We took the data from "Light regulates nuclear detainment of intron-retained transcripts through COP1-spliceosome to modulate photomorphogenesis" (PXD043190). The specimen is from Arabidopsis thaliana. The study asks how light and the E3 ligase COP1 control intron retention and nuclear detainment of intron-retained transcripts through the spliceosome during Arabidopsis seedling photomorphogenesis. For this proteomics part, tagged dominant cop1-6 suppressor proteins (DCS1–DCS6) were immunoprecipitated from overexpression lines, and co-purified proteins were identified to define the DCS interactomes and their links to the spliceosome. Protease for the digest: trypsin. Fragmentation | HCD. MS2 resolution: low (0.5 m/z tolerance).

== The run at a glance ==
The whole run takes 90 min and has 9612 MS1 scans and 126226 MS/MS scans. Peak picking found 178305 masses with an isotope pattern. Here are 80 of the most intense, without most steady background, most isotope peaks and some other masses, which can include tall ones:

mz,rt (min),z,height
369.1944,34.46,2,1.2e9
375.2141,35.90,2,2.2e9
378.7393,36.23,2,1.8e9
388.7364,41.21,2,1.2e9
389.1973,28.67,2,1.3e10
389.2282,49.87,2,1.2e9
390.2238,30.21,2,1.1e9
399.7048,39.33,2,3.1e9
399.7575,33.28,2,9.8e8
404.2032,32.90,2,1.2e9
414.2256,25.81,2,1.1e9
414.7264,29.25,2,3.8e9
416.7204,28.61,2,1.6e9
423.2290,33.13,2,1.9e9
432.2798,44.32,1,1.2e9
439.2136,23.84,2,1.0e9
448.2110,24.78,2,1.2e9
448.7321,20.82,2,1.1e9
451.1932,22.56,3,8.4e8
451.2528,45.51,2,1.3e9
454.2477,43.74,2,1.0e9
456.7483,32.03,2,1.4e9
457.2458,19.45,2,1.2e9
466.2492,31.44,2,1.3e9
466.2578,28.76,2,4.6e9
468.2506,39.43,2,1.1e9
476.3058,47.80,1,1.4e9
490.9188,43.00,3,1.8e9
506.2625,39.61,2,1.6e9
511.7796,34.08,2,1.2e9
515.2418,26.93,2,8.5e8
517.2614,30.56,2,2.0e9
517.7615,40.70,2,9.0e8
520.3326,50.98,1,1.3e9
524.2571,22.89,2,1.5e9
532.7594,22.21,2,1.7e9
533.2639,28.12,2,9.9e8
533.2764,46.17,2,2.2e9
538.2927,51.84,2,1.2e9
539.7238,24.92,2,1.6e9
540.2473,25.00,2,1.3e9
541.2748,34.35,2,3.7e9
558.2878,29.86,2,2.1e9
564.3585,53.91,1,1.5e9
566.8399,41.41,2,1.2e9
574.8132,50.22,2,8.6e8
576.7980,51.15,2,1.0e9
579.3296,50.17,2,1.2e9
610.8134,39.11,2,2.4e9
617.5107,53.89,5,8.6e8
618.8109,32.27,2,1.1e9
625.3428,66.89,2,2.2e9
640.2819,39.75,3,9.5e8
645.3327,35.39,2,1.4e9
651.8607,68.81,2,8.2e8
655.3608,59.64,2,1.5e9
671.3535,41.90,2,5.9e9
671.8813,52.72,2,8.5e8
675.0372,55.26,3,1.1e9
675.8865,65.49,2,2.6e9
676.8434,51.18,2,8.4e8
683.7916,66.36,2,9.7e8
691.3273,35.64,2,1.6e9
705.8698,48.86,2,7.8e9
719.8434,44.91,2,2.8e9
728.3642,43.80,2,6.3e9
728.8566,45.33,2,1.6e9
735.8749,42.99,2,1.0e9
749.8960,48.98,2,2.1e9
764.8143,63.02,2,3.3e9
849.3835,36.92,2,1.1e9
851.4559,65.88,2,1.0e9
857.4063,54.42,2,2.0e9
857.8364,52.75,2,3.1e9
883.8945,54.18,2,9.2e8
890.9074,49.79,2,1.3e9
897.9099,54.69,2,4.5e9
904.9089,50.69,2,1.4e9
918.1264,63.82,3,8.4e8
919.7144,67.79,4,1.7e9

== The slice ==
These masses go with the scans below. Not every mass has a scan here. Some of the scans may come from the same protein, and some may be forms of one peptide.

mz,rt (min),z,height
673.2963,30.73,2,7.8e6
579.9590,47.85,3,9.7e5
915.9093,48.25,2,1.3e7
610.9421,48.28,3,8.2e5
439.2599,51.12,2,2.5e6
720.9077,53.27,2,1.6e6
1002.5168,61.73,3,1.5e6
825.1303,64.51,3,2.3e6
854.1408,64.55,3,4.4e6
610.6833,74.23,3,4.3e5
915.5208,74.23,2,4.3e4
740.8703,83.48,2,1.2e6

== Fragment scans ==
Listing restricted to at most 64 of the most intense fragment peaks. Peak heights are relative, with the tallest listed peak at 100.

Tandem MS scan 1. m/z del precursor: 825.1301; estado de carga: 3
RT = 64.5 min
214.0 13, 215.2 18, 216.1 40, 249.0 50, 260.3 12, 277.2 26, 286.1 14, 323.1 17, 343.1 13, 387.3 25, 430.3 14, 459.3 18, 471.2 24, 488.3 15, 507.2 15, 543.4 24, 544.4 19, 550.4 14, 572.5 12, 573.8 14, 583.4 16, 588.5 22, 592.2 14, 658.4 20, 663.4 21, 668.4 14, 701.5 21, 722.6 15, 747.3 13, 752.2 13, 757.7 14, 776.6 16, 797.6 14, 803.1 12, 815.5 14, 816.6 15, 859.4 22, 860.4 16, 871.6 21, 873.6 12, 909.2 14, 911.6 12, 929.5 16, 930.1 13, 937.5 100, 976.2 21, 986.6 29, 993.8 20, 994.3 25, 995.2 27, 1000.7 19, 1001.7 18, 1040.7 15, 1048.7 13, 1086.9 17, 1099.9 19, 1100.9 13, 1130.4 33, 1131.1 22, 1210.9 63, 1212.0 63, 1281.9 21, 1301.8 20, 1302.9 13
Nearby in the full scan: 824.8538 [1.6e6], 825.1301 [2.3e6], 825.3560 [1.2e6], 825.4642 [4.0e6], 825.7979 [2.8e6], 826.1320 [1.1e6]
Top candidate: TNSGQIGVLANHAPIATAVDIGILK
Chance of being right: 99%
Annotation:
| m/z | ion |
|---|---|
| 216.1 | b(2) |
| 260.3 | y(2) |
| 286.1 | b(3)-NH3 |
| 343.1 | b(4)-NH3 |
| 430.3 | y(4) |
| 471.2 | b(5)-NH3 or b(10)^2 |
| 488.3 | b(5) |
| 543.4 | y(5) |
| 583.4 | b(6)-H2O |
| 658.4 | y(6) or b(7) |
| 757.7 | y(7) |
| 859.4 | y(17)^2 or b(18)^2 |
| 911.6 | y(9)-H2O |
| 929.5 | y(9) |
| 993.8 | y(20)^2 |
| 1000.7 | y(10) |
| 1210.9 | y(12) |
| 1281.9 | y(13) |

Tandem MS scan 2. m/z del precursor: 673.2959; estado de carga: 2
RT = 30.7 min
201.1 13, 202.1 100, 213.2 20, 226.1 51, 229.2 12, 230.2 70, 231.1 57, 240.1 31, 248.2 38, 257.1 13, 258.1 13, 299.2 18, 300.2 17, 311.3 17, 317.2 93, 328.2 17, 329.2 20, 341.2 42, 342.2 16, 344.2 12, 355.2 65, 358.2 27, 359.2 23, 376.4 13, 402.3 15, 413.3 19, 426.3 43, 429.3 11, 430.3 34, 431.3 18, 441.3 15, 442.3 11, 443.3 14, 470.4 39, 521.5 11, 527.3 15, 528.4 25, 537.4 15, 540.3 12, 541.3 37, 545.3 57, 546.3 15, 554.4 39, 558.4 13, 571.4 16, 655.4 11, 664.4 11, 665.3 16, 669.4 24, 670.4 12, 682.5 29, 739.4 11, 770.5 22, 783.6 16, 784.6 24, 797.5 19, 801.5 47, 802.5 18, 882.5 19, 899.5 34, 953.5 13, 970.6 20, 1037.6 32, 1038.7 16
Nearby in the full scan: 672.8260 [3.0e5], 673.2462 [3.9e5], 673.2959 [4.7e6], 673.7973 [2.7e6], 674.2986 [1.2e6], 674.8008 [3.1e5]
Top candidate: NSDIDPQEAQQT
Chance of being right: 99%
Annotation:
| m/z | ion |
|---|---|
| 202.1 | b(2) |
| 248.2 | y(2) |
| 299.2 | b(3)-H2O |
| 317.2 | b(3) |
| 376.4 | y(3) |
| 402.3 | a(4) |
| 413.3 | b(4)-NH3 |
| 429.3 | y(4)-H2O |
| 430.3 | b(4) |
| 527.3 | b(5)-H2O |
| 545.3 | b(5) |
| 546.3 | b(5) 13C |
| 664.4 | parent-H2O^2 |
| 770.5 | b(7) |
| 801.5 | y(7) |
| 802.5 | y(7) 13C |
| 882.5 | b(8)-NH3 |
| 899.5 | b(8) |
| 953.5 | b(9)-NH3 |
| 970.6 | b(9) |

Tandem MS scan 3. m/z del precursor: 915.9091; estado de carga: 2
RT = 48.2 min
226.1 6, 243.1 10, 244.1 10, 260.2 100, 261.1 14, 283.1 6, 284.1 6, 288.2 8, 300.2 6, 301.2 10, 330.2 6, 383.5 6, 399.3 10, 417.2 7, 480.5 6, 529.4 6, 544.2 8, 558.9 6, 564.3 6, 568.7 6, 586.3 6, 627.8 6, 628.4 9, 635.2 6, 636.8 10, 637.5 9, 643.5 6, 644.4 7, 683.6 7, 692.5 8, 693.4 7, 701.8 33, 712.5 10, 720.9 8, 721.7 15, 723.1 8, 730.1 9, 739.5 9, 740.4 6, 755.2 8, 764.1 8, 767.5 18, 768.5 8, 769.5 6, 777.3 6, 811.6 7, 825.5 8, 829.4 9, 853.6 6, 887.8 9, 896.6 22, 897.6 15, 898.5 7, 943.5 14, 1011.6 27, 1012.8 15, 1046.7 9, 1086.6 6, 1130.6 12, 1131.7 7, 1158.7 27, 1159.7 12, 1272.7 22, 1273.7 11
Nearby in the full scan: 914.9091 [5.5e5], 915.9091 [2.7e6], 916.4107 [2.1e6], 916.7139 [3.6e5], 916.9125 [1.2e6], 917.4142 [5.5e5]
Top candidate: DATEVNHEDFNEGIIQ
Chance of being right: 99%
Annotation:
| m/z | ion |
|---|---|
| 260.2 | a(3) or y(2) |
| 288.2 | b(3) |
| 399.3 | b(4)-H2O |
| 417.2 | b(4) |
| 730.1 | b(13)^2 |
| 739.5 | a(7) |
| 767.5 | b(7) |
| 768.5 | b(7) 13C |
| 896.6 | b(8) |
| 897.6 | b(8) 13C |
| 1011.6 | b(9) |
| 1046.7 | y(9)-H2O |
| 1130.6 | a(10) |
| 1158.7 | b(10) |
| 1159.7 | b(10) 13C |
| 1272.7 | b(11) |
| 1273.7 | b(11) 13C |

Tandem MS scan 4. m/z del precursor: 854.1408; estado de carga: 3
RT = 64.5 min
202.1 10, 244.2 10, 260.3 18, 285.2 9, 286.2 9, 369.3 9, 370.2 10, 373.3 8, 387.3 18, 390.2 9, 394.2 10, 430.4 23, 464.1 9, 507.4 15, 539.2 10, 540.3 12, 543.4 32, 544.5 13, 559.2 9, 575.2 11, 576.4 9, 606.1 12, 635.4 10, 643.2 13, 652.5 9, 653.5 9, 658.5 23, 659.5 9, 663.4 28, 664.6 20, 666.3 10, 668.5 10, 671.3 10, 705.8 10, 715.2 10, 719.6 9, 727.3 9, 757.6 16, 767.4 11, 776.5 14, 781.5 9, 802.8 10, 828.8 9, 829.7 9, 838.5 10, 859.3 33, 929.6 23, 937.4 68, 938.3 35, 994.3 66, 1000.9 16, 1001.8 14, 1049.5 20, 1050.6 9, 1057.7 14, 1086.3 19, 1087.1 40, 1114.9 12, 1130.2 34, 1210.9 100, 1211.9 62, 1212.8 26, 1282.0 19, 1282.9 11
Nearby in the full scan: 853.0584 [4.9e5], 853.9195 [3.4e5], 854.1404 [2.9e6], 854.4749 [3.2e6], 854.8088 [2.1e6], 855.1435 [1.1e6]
Against scan 1, this peptide measures about 87.03 Da heavier. Shared peaks include scan 1's y(2), y(4), y(5), y(7), y(9), y(12) and y(13). Moved by the same mass: scan 1's b(5) to 575.2 (b(6) here).
Top candidate: STNSGQIGVLANHAPIATAVDIGILK
Chance of being right: 99%
Annotation:
| m/z | ion |
|---|---|
| 260.3 | y(2) |
| 285.2 | b(3)-H2O |
| 373.3 | y(3) |
| 390.2 | b(4) |
| 430.4 | y(4) |
| 543.4 | y(5) |
| 544.5 | y(5) 13C |
| 575.2 | b(6) |
| 606.1 | y(12)^2 or y(18)^3 |
| 658.5 | y(6) |
| 659.5 | y(6) 13C |
| 671.3 | b(7)-NH3 |
| 705.8 | y(21)^3 |
| 757.6 | y(7) |
| 767.4 | y(15)^2 |
| 802.8 | y(16)^2 |
| 828.8 | y(8) |
| 859.3 | y(17)^2 |
| 929.6 | y(9) |
| 937.4 | y(19)^2 |
| 1000.9 | y(10) or b(21)-H2O^2 |
| 1210.9 | y(12) |
| 1211.9 | y(12) 13C |
| 1282.0 | y(13) |
| 1282.9 | y(13) 13C |

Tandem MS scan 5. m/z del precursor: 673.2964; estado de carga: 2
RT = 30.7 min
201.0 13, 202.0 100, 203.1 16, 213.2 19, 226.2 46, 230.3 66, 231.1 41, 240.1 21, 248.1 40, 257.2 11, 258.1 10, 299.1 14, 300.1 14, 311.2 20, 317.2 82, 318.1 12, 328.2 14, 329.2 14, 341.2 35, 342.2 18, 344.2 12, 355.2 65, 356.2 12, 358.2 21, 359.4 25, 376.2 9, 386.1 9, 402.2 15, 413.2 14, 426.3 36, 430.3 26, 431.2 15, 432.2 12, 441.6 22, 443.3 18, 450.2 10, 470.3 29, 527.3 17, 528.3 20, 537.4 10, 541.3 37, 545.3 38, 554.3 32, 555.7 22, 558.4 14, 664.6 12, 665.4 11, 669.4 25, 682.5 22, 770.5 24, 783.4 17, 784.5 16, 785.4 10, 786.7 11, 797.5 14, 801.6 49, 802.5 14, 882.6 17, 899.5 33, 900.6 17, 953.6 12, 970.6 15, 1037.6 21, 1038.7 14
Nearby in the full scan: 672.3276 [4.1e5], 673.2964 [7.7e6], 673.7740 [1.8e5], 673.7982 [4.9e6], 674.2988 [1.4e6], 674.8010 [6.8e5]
The same precursor as scan 2 and at about the same time. The peaks in common include that scan's b(4), b(5), b(7), b(8), b(9), y(2), y(3) and y(7).
Top candidate: NSDIDPQEAQQT
Chance of being right: 99%
Annotation:
| m/z | ion |
|---|---|
| 202.0 | b(2) |
| 248.1 | y(2) |
| 299.1 | b(3)-H2O |
| 317.2 | b(3) |
| 376.2 | y(3) |
| 402.2 | a(4) |
| 413.2 | b(4)-NH3 |
| 430.3 | b(4) |
| 527.3 | b(5)-H2O |
| 528.3 | b(5)-NH3 |
| 545.3 | b(5) |
| 558.4 | y(5)-H2O |
| 664.6 | parent-H2O^2 |
| 770.5 | b(7) |
| 783.4 | y(7)-H2O |
| 801.6 | y(7) |
| 802.5 | y(7) 13C |
| 899.5 | b(8) |
| 900.6 | b(8) 13C |
| 970.6 | b(9) |

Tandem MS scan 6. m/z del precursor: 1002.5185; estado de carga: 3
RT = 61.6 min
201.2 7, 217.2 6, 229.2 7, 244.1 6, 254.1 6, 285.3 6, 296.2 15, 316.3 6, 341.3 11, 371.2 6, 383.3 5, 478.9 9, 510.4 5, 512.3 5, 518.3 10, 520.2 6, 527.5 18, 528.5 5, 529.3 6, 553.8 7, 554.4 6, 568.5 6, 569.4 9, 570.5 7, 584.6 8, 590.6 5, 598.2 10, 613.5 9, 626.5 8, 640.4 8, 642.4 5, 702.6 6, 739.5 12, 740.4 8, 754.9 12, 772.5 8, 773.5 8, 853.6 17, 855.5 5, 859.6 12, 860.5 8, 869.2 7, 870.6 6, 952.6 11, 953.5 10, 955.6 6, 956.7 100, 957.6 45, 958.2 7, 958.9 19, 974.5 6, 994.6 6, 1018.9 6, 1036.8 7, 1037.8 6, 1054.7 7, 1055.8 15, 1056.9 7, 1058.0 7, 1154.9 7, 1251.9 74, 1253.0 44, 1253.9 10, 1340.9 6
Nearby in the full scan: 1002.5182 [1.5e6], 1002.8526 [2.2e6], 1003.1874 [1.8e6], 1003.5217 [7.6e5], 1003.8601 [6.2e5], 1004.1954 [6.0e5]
Top candidate: DLSPPSTADAVNVTATDVPVVPSSSAPGVVR
Chance of being right: 90%
Annotation:
| m/z | ion |
|---|---|
| 201.2 | a(2) |
| 229.2 | b(2) |
| 316.3 | b(3) |
| 510.4 | b(5) |
| 527.5 | y(5) |
| 569.4 | a(6) |
| 626.5 | y(13)^2 |
| 772.5 | y(8) |
| 859.6 | y(9) |
| 860.5 | y(9) 13C |
| 869.2 | b(18)-H2O^2 |
| 955.6 | b(10) |
| 956.7 | y(10) |
| 957.6 | y(10) 13C |
| 1054.7 | b(11) |
| 1055.8 | y(11) |
| 1056.9 | y(11) 13C |
| 1251.9 | y(13) |
| 1253.0 | y(13) 13C |

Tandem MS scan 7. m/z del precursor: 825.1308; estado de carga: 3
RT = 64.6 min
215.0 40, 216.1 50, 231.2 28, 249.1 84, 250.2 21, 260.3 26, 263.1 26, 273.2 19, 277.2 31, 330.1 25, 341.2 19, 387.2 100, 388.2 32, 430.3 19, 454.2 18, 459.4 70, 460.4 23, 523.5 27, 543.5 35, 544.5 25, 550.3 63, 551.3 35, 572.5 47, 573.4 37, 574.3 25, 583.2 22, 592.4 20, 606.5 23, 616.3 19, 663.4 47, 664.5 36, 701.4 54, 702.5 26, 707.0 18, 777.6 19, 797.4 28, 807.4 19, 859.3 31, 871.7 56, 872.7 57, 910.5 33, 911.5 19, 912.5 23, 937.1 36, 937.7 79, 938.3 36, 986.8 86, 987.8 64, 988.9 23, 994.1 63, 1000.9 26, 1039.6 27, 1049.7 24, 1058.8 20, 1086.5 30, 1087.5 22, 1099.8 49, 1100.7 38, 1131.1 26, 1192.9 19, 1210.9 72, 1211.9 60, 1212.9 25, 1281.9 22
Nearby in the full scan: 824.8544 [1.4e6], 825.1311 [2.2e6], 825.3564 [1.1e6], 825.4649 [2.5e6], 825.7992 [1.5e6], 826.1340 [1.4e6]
Same precursor as scan 1 and at about the same time. The peaks in common include scan 1's b(2), y(2), y(4), y(5), y(10), y(12) and y(13).
Top candidate: TNSGQIGVLANHAPIATAVDIGILK
Chance of being right: 90%
Annotation:
| m/z | ion |
|---|---|
| 216.1 | b(2) |
| 260.3 | y(2) |
| 330.1 | y(6)^2 or b(7)^2 |
| 430.3 | y(4) |
| 543.5 | y(5) |
| 583.2 | b(6)-H2O |
| 859.3 | y(17)^2 or b(18)^2 |
| 912.5 | y(9)-NH3 |
| 937.1 | y(19)^2 |
| 1000.9 | y(10) |
| 1086.5 | y(22)^2 |
| 1192.9 | b(12) or y(12)-H2O |
| 1210.9 | y(12) |
| 1211.9 | y(12) 13C |
| 1281.9 | y(13) |

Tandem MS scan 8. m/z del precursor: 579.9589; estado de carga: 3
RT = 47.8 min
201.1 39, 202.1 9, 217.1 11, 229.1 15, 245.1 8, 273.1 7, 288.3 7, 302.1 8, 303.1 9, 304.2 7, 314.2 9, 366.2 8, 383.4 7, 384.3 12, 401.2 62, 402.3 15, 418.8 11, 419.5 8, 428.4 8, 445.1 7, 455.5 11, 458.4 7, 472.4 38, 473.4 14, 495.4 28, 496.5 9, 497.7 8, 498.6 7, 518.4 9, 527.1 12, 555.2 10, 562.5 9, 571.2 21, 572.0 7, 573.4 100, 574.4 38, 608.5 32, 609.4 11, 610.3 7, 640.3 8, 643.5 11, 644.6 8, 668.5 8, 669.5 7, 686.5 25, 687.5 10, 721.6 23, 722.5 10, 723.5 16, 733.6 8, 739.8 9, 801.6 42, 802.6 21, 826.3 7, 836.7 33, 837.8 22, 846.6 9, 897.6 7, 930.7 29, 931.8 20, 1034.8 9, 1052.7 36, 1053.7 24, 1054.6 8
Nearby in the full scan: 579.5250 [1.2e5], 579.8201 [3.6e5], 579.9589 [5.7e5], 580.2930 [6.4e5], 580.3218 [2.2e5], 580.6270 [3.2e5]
Top candidate: LDHELLDTDLTAPER
Chance of being right: 99%
Annotation:
| m/z | ion |
|---|---|
| 201.1 | a(2) or y(3)^2 |
| 229.1 | b(2) |
| 366.2 | b(3) |
| 383.4 | y(3)-H2O |
| 384.3 | y(3)-NH3 |
| 401.2 | y(7)^2 or y(3) |
| 418.8 | b(7)^2 |
| 472.4 | y(4) |
| 473.4 | y(4) 13C |
| 495.4 | b(4) |
| 496.5 | b(4) 13C |
| 527.1 | b(9)^2 |
| 573.4 | y(5) |
| 574.4 | y(5) 13C |
| 608.5 | b(5) |
| 609.4 | b(5) 13C |
| 668.5 | y(6)-H2O |
| 686.5 | y(6) |
| 687.5 | y(6) 13C |
| 721.6 | b(6) |
| 722.5 | b(6) 13C |
| 801.6 | y(7) |
| 802.6 | y(7) 13C |
| 836.7 | b(7) |
| 837.8 | b(7) 13C |
| 1052.7 | b(9) |
| 1053.7 | b(9) 13C |

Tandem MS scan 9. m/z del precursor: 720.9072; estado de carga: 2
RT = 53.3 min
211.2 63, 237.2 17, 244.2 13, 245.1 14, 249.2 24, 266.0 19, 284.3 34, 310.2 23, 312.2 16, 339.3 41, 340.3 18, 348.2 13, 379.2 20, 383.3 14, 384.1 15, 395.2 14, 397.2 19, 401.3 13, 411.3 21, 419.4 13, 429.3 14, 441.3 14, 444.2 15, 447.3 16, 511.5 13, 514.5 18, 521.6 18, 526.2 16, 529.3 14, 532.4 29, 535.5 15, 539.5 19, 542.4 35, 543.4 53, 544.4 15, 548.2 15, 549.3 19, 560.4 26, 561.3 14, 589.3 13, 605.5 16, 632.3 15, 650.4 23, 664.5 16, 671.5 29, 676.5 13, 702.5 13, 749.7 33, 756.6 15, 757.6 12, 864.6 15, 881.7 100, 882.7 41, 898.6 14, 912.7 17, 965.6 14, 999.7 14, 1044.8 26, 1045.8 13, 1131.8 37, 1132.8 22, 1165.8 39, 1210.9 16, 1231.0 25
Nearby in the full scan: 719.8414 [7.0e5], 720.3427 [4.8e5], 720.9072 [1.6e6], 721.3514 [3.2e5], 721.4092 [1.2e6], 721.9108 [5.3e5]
Top candidate: LPVSYPLKPVDVN
Chance of being right: 99%
Annotation:
| m/z | ion |
|---|---|
| 211.2 | b(2) |
| 310.2 | b(3) |
| 379.2 | b(4)-H2O |
| 397.2 | b(4) |
| 429.3 | y(4)-NH3 |
| 532.4 | a(5) |
| 542.4 | b(5)-H2O |
| 543.4 | y(5) |
| 544.4 | y(5) 13C |
| 560.4 | b(5) |
| 664.5 | y(12)^2 |
| 671.5 | y(6) |
| 864.6 | y(8)-NH3 |
| 881.7 | y(8) |
| 882.7 | y(8) 13C |
| 898.6 | b(8) |
| 1044.8 | y(9) |
| 1045.8 | y(9) 13C |
| 1131.8 | y(10) |
| 1132.8 | y(10) 13C |

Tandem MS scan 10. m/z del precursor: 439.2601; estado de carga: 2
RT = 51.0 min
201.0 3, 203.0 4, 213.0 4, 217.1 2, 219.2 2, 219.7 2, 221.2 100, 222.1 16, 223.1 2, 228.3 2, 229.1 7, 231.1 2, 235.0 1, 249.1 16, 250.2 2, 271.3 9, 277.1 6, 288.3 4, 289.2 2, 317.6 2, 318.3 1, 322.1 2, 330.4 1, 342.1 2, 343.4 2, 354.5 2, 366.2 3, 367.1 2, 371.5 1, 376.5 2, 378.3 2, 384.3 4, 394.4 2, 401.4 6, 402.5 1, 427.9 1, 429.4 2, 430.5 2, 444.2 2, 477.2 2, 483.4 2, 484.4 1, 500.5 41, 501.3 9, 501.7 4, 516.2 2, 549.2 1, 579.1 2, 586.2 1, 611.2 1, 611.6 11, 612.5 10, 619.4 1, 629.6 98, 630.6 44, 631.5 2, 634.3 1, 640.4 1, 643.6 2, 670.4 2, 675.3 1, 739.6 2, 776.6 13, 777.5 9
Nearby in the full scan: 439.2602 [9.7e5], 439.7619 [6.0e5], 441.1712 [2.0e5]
Top candidate: TFEVLLR
Chance of being right: 99%
Annotation:
| m/z | ion |
|---|---|
| 221.2 | a(2) |
| 231.1 | b(2)-H2O |
| 249.1 | b(2) |
| 271.3 | y(2)-NH3 |
| 288.3 | y(2) |
| 378.3 | b(3) |
| 384.3 | y(3)-NH3 |
| 401.4 | y(3) |
| 402.5 | y(3) 13C |
| 477.2 | b(4) |
| 500.5 | y(4) |
| 629.6 | y(5) |
| 630.6 | y(5) 13C |
| 776.6 | y(6) |

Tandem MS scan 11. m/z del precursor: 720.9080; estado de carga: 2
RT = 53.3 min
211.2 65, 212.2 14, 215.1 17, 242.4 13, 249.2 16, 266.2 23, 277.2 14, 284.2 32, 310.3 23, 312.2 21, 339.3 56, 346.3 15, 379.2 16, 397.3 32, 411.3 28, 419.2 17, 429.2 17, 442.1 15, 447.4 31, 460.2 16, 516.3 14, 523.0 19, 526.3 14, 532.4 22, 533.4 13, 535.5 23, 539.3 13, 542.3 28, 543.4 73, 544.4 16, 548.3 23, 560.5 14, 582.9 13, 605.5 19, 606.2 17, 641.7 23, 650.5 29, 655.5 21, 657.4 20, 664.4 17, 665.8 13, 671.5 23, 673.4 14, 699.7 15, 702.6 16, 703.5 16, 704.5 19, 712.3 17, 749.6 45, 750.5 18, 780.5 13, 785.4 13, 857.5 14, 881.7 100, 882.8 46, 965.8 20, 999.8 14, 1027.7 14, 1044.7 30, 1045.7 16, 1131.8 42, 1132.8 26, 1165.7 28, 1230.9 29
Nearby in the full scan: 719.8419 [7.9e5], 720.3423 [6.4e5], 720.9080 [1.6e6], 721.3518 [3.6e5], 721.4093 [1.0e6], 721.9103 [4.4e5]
The same precursor as scan 9 and at about the same time. Recurring here: that scan's b(3), b(4), b(5), y(5), y(6), y(8), y(9) and y(10).
Top candidate: LPVSYPLKPVDVN
Chance of being right: 99%
Annotation:
| m/z | ion |
|---|---|
| 211.2 | b(2) |
| 310.3 | b(3) |
| 397.3 | b(4) |
| 523.0 | y(9)^2 |
| 526.3 | y(5)-NH3 |
| 532.4 | a(5) |
| 542.3 | b(5)-H2O |
| 543.4 | y(5) |
| 544.4 | y(5) 13C |
| 560.5 | b(5) |
| 657.4 | b(6) |
| 671.5 | y(6) |
| 712.3 | parent-H2O^2 |
| 881.7 | y(8) |
| 882.8 | y(8) 13C |
| 1027.7 | y(9)-NH3 |
| 1044.7 | y(9) |
| 1045.7 | y(9) 13C |
| 1131.8 | y(10) |
| 1132.8 | y(10) 13C |
| 1230.9 | y(11) |

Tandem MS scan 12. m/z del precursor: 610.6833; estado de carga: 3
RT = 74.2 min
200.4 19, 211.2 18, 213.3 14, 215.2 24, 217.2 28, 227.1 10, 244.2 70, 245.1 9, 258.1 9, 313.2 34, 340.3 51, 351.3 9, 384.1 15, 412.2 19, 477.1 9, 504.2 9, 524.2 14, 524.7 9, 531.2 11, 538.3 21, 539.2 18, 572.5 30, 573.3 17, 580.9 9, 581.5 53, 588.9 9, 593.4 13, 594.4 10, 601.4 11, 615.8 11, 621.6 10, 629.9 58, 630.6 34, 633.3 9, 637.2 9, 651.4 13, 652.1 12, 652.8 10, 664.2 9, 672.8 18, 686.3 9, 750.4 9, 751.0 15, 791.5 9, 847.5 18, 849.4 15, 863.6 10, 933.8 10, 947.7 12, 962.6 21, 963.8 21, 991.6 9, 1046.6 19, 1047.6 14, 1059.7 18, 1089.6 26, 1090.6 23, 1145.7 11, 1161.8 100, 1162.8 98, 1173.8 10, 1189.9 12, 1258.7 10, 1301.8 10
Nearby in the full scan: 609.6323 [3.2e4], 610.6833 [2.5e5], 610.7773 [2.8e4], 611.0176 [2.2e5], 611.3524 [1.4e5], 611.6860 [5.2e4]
Top candidate: AQLVVIAHDVDPIELVV
Chance of being right: 99%
Annotation:
| m/z | ion |
|---|---|
| 217.2 | y(2) |
| 313.2 | b(3) |
| 412.2 | b(4) |
| 572.5 | y(5) or b(11)-H2O^2 |
| 581.5 | b(11)^2 |
| 629.9 | b(12)^2 |
| 651.4 | y(6)-H2O or y(12)-H2O^2 |
| 686.3 | b(13)^2 |
| 751.0 | b(14)^2 |
| 1046.6 | b(10) |
| 1047.6 | b(10) 13C |
| 1161.8 | b(11) |
| 1258.7 | b(12) |

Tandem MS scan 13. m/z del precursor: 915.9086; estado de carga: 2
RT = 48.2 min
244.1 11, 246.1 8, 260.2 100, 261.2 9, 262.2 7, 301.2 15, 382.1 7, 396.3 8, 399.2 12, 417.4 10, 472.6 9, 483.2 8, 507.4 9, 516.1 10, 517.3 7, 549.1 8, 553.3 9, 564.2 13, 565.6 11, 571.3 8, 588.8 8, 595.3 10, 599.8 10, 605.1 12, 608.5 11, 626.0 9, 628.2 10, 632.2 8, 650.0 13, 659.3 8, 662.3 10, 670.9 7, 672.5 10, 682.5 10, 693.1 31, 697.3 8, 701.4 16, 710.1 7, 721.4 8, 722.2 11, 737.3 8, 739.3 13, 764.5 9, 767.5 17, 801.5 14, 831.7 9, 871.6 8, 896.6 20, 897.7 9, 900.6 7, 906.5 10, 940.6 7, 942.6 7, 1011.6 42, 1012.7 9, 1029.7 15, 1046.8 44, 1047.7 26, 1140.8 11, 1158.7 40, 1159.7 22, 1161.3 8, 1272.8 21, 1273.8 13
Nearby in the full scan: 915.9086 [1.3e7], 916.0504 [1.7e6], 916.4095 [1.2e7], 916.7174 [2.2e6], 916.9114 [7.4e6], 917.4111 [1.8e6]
Same precursor as scan 3 and at about the same time. The peaks in common include scan 3's b(4), b(7), b(8), b(9), b(10) and b(11).
Top candidate: DATEVNHEDFNEGIIQ
Chance of being right: 99%
Annotation:
| m/z | ion |
|---|---|
| 260.2 | y(2) or a(3) |
| 399.2 | b(4)-H2O |
| 417.4 | b(4) |
| 767.5 | b(7) |
| 896.6 | b(8) |
| 897.7 | b(8) 13C |
| 1011.6 | b(9) |
| 1012.7 | b(9) 13C |
| 1140.8 | b(10)-H2O |
| 1158.7 | b(10) |
| 1159.7 | b(10) 13C |
| 1272.8 | b(11) |
| 1273.8 | b(11) 13C |

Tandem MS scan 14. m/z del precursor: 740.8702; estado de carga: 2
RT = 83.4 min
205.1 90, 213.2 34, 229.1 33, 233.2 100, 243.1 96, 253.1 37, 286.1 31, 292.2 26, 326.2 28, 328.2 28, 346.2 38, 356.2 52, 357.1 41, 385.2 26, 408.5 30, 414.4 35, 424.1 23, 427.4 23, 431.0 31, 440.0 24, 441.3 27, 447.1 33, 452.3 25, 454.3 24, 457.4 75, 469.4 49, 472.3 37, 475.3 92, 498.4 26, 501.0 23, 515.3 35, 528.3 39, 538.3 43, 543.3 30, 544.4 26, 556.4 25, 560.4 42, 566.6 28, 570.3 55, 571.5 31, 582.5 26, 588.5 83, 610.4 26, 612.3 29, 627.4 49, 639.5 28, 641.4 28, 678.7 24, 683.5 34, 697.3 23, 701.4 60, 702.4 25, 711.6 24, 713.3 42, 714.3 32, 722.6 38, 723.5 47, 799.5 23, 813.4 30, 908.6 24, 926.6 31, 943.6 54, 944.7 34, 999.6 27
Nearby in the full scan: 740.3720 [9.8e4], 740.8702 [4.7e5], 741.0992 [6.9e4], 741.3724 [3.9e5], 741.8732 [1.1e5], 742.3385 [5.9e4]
Top candidate: TMLELLNQLDGFS
Chance of being right: 99%
Annotation:
| m/z | ion |
|---|---|
| 205.1 | a(2) |
| 233.2 | b(2) |
| 253.1 | y(2) |
| 292.2 | y(3)-H2O |
| 328.2 | b(3)-H2O |
| 346.2 | b(3) |
| 475.3 | b(4) |
| 538.3 | y(5) |
| 570.3 | b(5)-H2O |
| 683.5 | b(6)-H2O |
| 701.4 | b(6) |
| 702.4 | b(6) 13C |
| 943.6 | b(8) |
| 944.7 | b(8) 13C |

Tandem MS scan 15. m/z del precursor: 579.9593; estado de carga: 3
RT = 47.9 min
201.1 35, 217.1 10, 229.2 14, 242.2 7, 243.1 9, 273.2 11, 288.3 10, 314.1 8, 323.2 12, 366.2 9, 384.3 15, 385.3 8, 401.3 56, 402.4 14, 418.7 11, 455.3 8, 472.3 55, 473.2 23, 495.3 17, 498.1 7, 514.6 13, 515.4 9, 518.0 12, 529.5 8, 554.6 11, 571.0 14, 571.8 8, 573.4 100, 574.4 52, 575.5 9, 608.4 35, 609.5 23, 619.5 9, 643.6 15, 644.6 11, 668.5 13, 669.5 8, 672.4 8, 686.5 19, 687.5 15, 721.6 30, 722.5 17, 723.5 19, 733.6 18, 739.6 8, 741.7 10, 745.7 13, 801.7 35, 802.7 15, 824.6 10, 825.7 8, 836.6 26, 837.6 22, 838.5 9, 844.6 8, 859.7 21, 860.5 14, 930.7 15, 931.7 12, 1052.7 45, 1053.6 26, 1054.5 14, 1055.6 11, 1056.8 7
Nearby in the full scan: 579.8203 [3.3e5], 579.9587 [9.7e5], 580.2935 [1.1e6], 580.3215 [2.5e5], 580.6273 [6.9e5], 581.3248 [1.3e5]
The same precursor as scan 8 and at about the same time. Shared peaks include scan 8's b(6), b(7), b(7)^2, b(9), y(4), y(5), y(6) and y(7).
Top candidate: LDHELLDTDLTAPER
Chance of being right: 99%
Annotation:
| m/z | ion |
|---|---|
| 201.1 | a(2) or y(3)^2 |
| 229.2 | b(2) |
| 366.2 | b(3) |
| 384.3 | y(3)-NH3 |
| 401.3 | y(3) |
| 402.4 | y(3) 13C |
| 418.7 | b(7)^2 |
| 455.3 | y(4)-NH3 |
| 472.3 | y(4) |
| 473.2 | y(4) 13C |
| 495.3 | b(4) |
| 518.0 | b(9)-H2O^2 |
| 573.4 | y(5) |
| 608.4 | b(5) |
| 668.5 | y(6)-H2O |
| 686.5 | y(6) |
| 721.6 | b(6) |
| 722.5 | b(6) 13C |
| 801.7 | y(7) |
| 802.7 | y(7) 13C |
| 836.6 | b(7) |
| 1052.7 | b(9) |
| 1053.6 | b(9) 13C |

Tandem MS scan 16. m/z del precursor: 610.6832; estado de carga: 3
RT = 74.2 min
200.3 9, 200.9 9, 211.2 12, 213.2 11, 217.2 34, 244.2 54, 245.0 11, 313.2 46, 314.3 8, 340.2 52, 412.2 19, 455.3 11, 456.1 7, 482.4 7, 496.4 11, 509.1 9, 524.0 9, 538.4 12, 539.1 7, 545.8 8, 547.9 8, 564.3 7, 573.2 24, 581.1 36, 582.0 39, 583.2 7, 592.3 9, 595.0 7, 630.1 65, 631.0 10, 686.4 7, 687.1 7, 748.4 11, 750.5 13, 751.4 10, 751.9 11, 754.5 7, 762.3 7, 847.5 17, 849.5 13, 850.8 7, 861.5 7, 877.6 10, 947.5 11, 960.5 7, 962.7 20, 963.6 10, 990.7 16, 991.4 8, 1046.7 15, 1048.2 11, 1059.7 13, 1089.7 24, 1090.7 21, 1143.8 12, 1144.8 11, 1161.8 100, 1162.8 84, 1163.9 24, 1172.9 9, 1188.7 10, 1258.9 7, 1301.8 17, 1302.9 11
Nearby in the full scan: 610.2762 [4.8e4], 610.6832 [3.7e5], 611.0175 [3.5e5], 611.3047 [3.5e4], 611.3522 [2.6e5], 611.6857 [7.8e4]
The same precursor as scan 12 and at about the same time. Shared peaks include scan 12's b(4), b(10), b(11), b(11)^2, b(12), b(12)^2, b(13)^2 and y(2).
Top candidate: AQLVVIAHDVDPIELVV
Chance of being right: 99%
Annotation:
| m/z | ion |
|---|---|
| 200.3 | b(2) |
| 217.2 | y(2) |
| 313.2 | b(3) |
| 412.2 | b(4) |
| 524.0 | b(10)^2 |
| 581.1 | b(11)^2 |
| 595.0 | y(11)-H2O^2 |
| 630.1 | b(12)^2 |
| 686.4 | b(13)^2 |
| 947.5 | b(9) |
| 1046.7 | b(10) |
| 1161.8 | b(11) |
| 1162.8 | b(11) 13C |
| 1258.9 | b(12) |

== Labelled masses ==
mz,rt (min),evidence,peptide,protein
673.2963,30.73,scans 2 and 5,NSDIDPQEAQQT,atpE
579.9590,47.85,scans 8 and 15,LDHELLDTDLTAPER,At5g58410
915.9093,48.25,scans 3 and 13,DATEVNHEDFNEGIIQ,RPT5A (or a close relative)
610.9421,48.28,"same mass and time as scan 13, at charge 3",DATEVNHEDFNEGIIQ,RPT5A (or a close relative)
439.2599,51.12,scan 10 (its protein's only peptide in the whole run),TFEVLLR,tRNA (adenine(58)-N(1))-methyltransferase (Q9LYK0) (rests on one peptide)
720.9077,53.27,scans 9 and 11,LPVSYPLKPVDVN,At5g58410
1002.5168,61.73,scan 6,DLSPPSTADAVNVTATDVPVVPSSSAPGVVR,IQD2
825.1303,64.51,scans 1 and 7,TNSGQIGVLANHAPIATAVDIGILK,atpE
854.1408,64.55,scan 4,STNSGQIGVLANHAPIATAVDIGILK,atpE
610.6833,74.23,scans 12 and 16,AQLVVIAHDVDPIELVV,RPL7AA (or a close relative)
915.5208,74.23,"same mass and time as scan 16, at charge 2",AQLVVIAHDVDPIELVV,RPL7AA (or a close relative)
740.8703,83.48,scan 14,TMLELLNQLDGFS,RPT5A (or a close relative)

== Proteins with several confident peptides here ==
- Scans 1, 2, 4, 5 and 7: 3 peptides of ATP synthase epsilon chain, chloroplastic (atpE, P09468). These scans cover residues 25-50 and 84-95 of its 132 residues.
- Scans 3, 13 and 14: 2 peptides of 26S proteasome regulatory subunit 6A homolog A (RPT5A, Q9SEI2). These scans cover residues 294-306 and 396-411 of its 424 residues. Each could also come from a close relative.
- Scans 8, 9, 11 and 15: 2 peptides of E3 ubiquitin-protein ligase listerin (At5g58410, Q9FGI1). These scans cover residues 1554-1568 and 1760-1772 of its 1873 residues.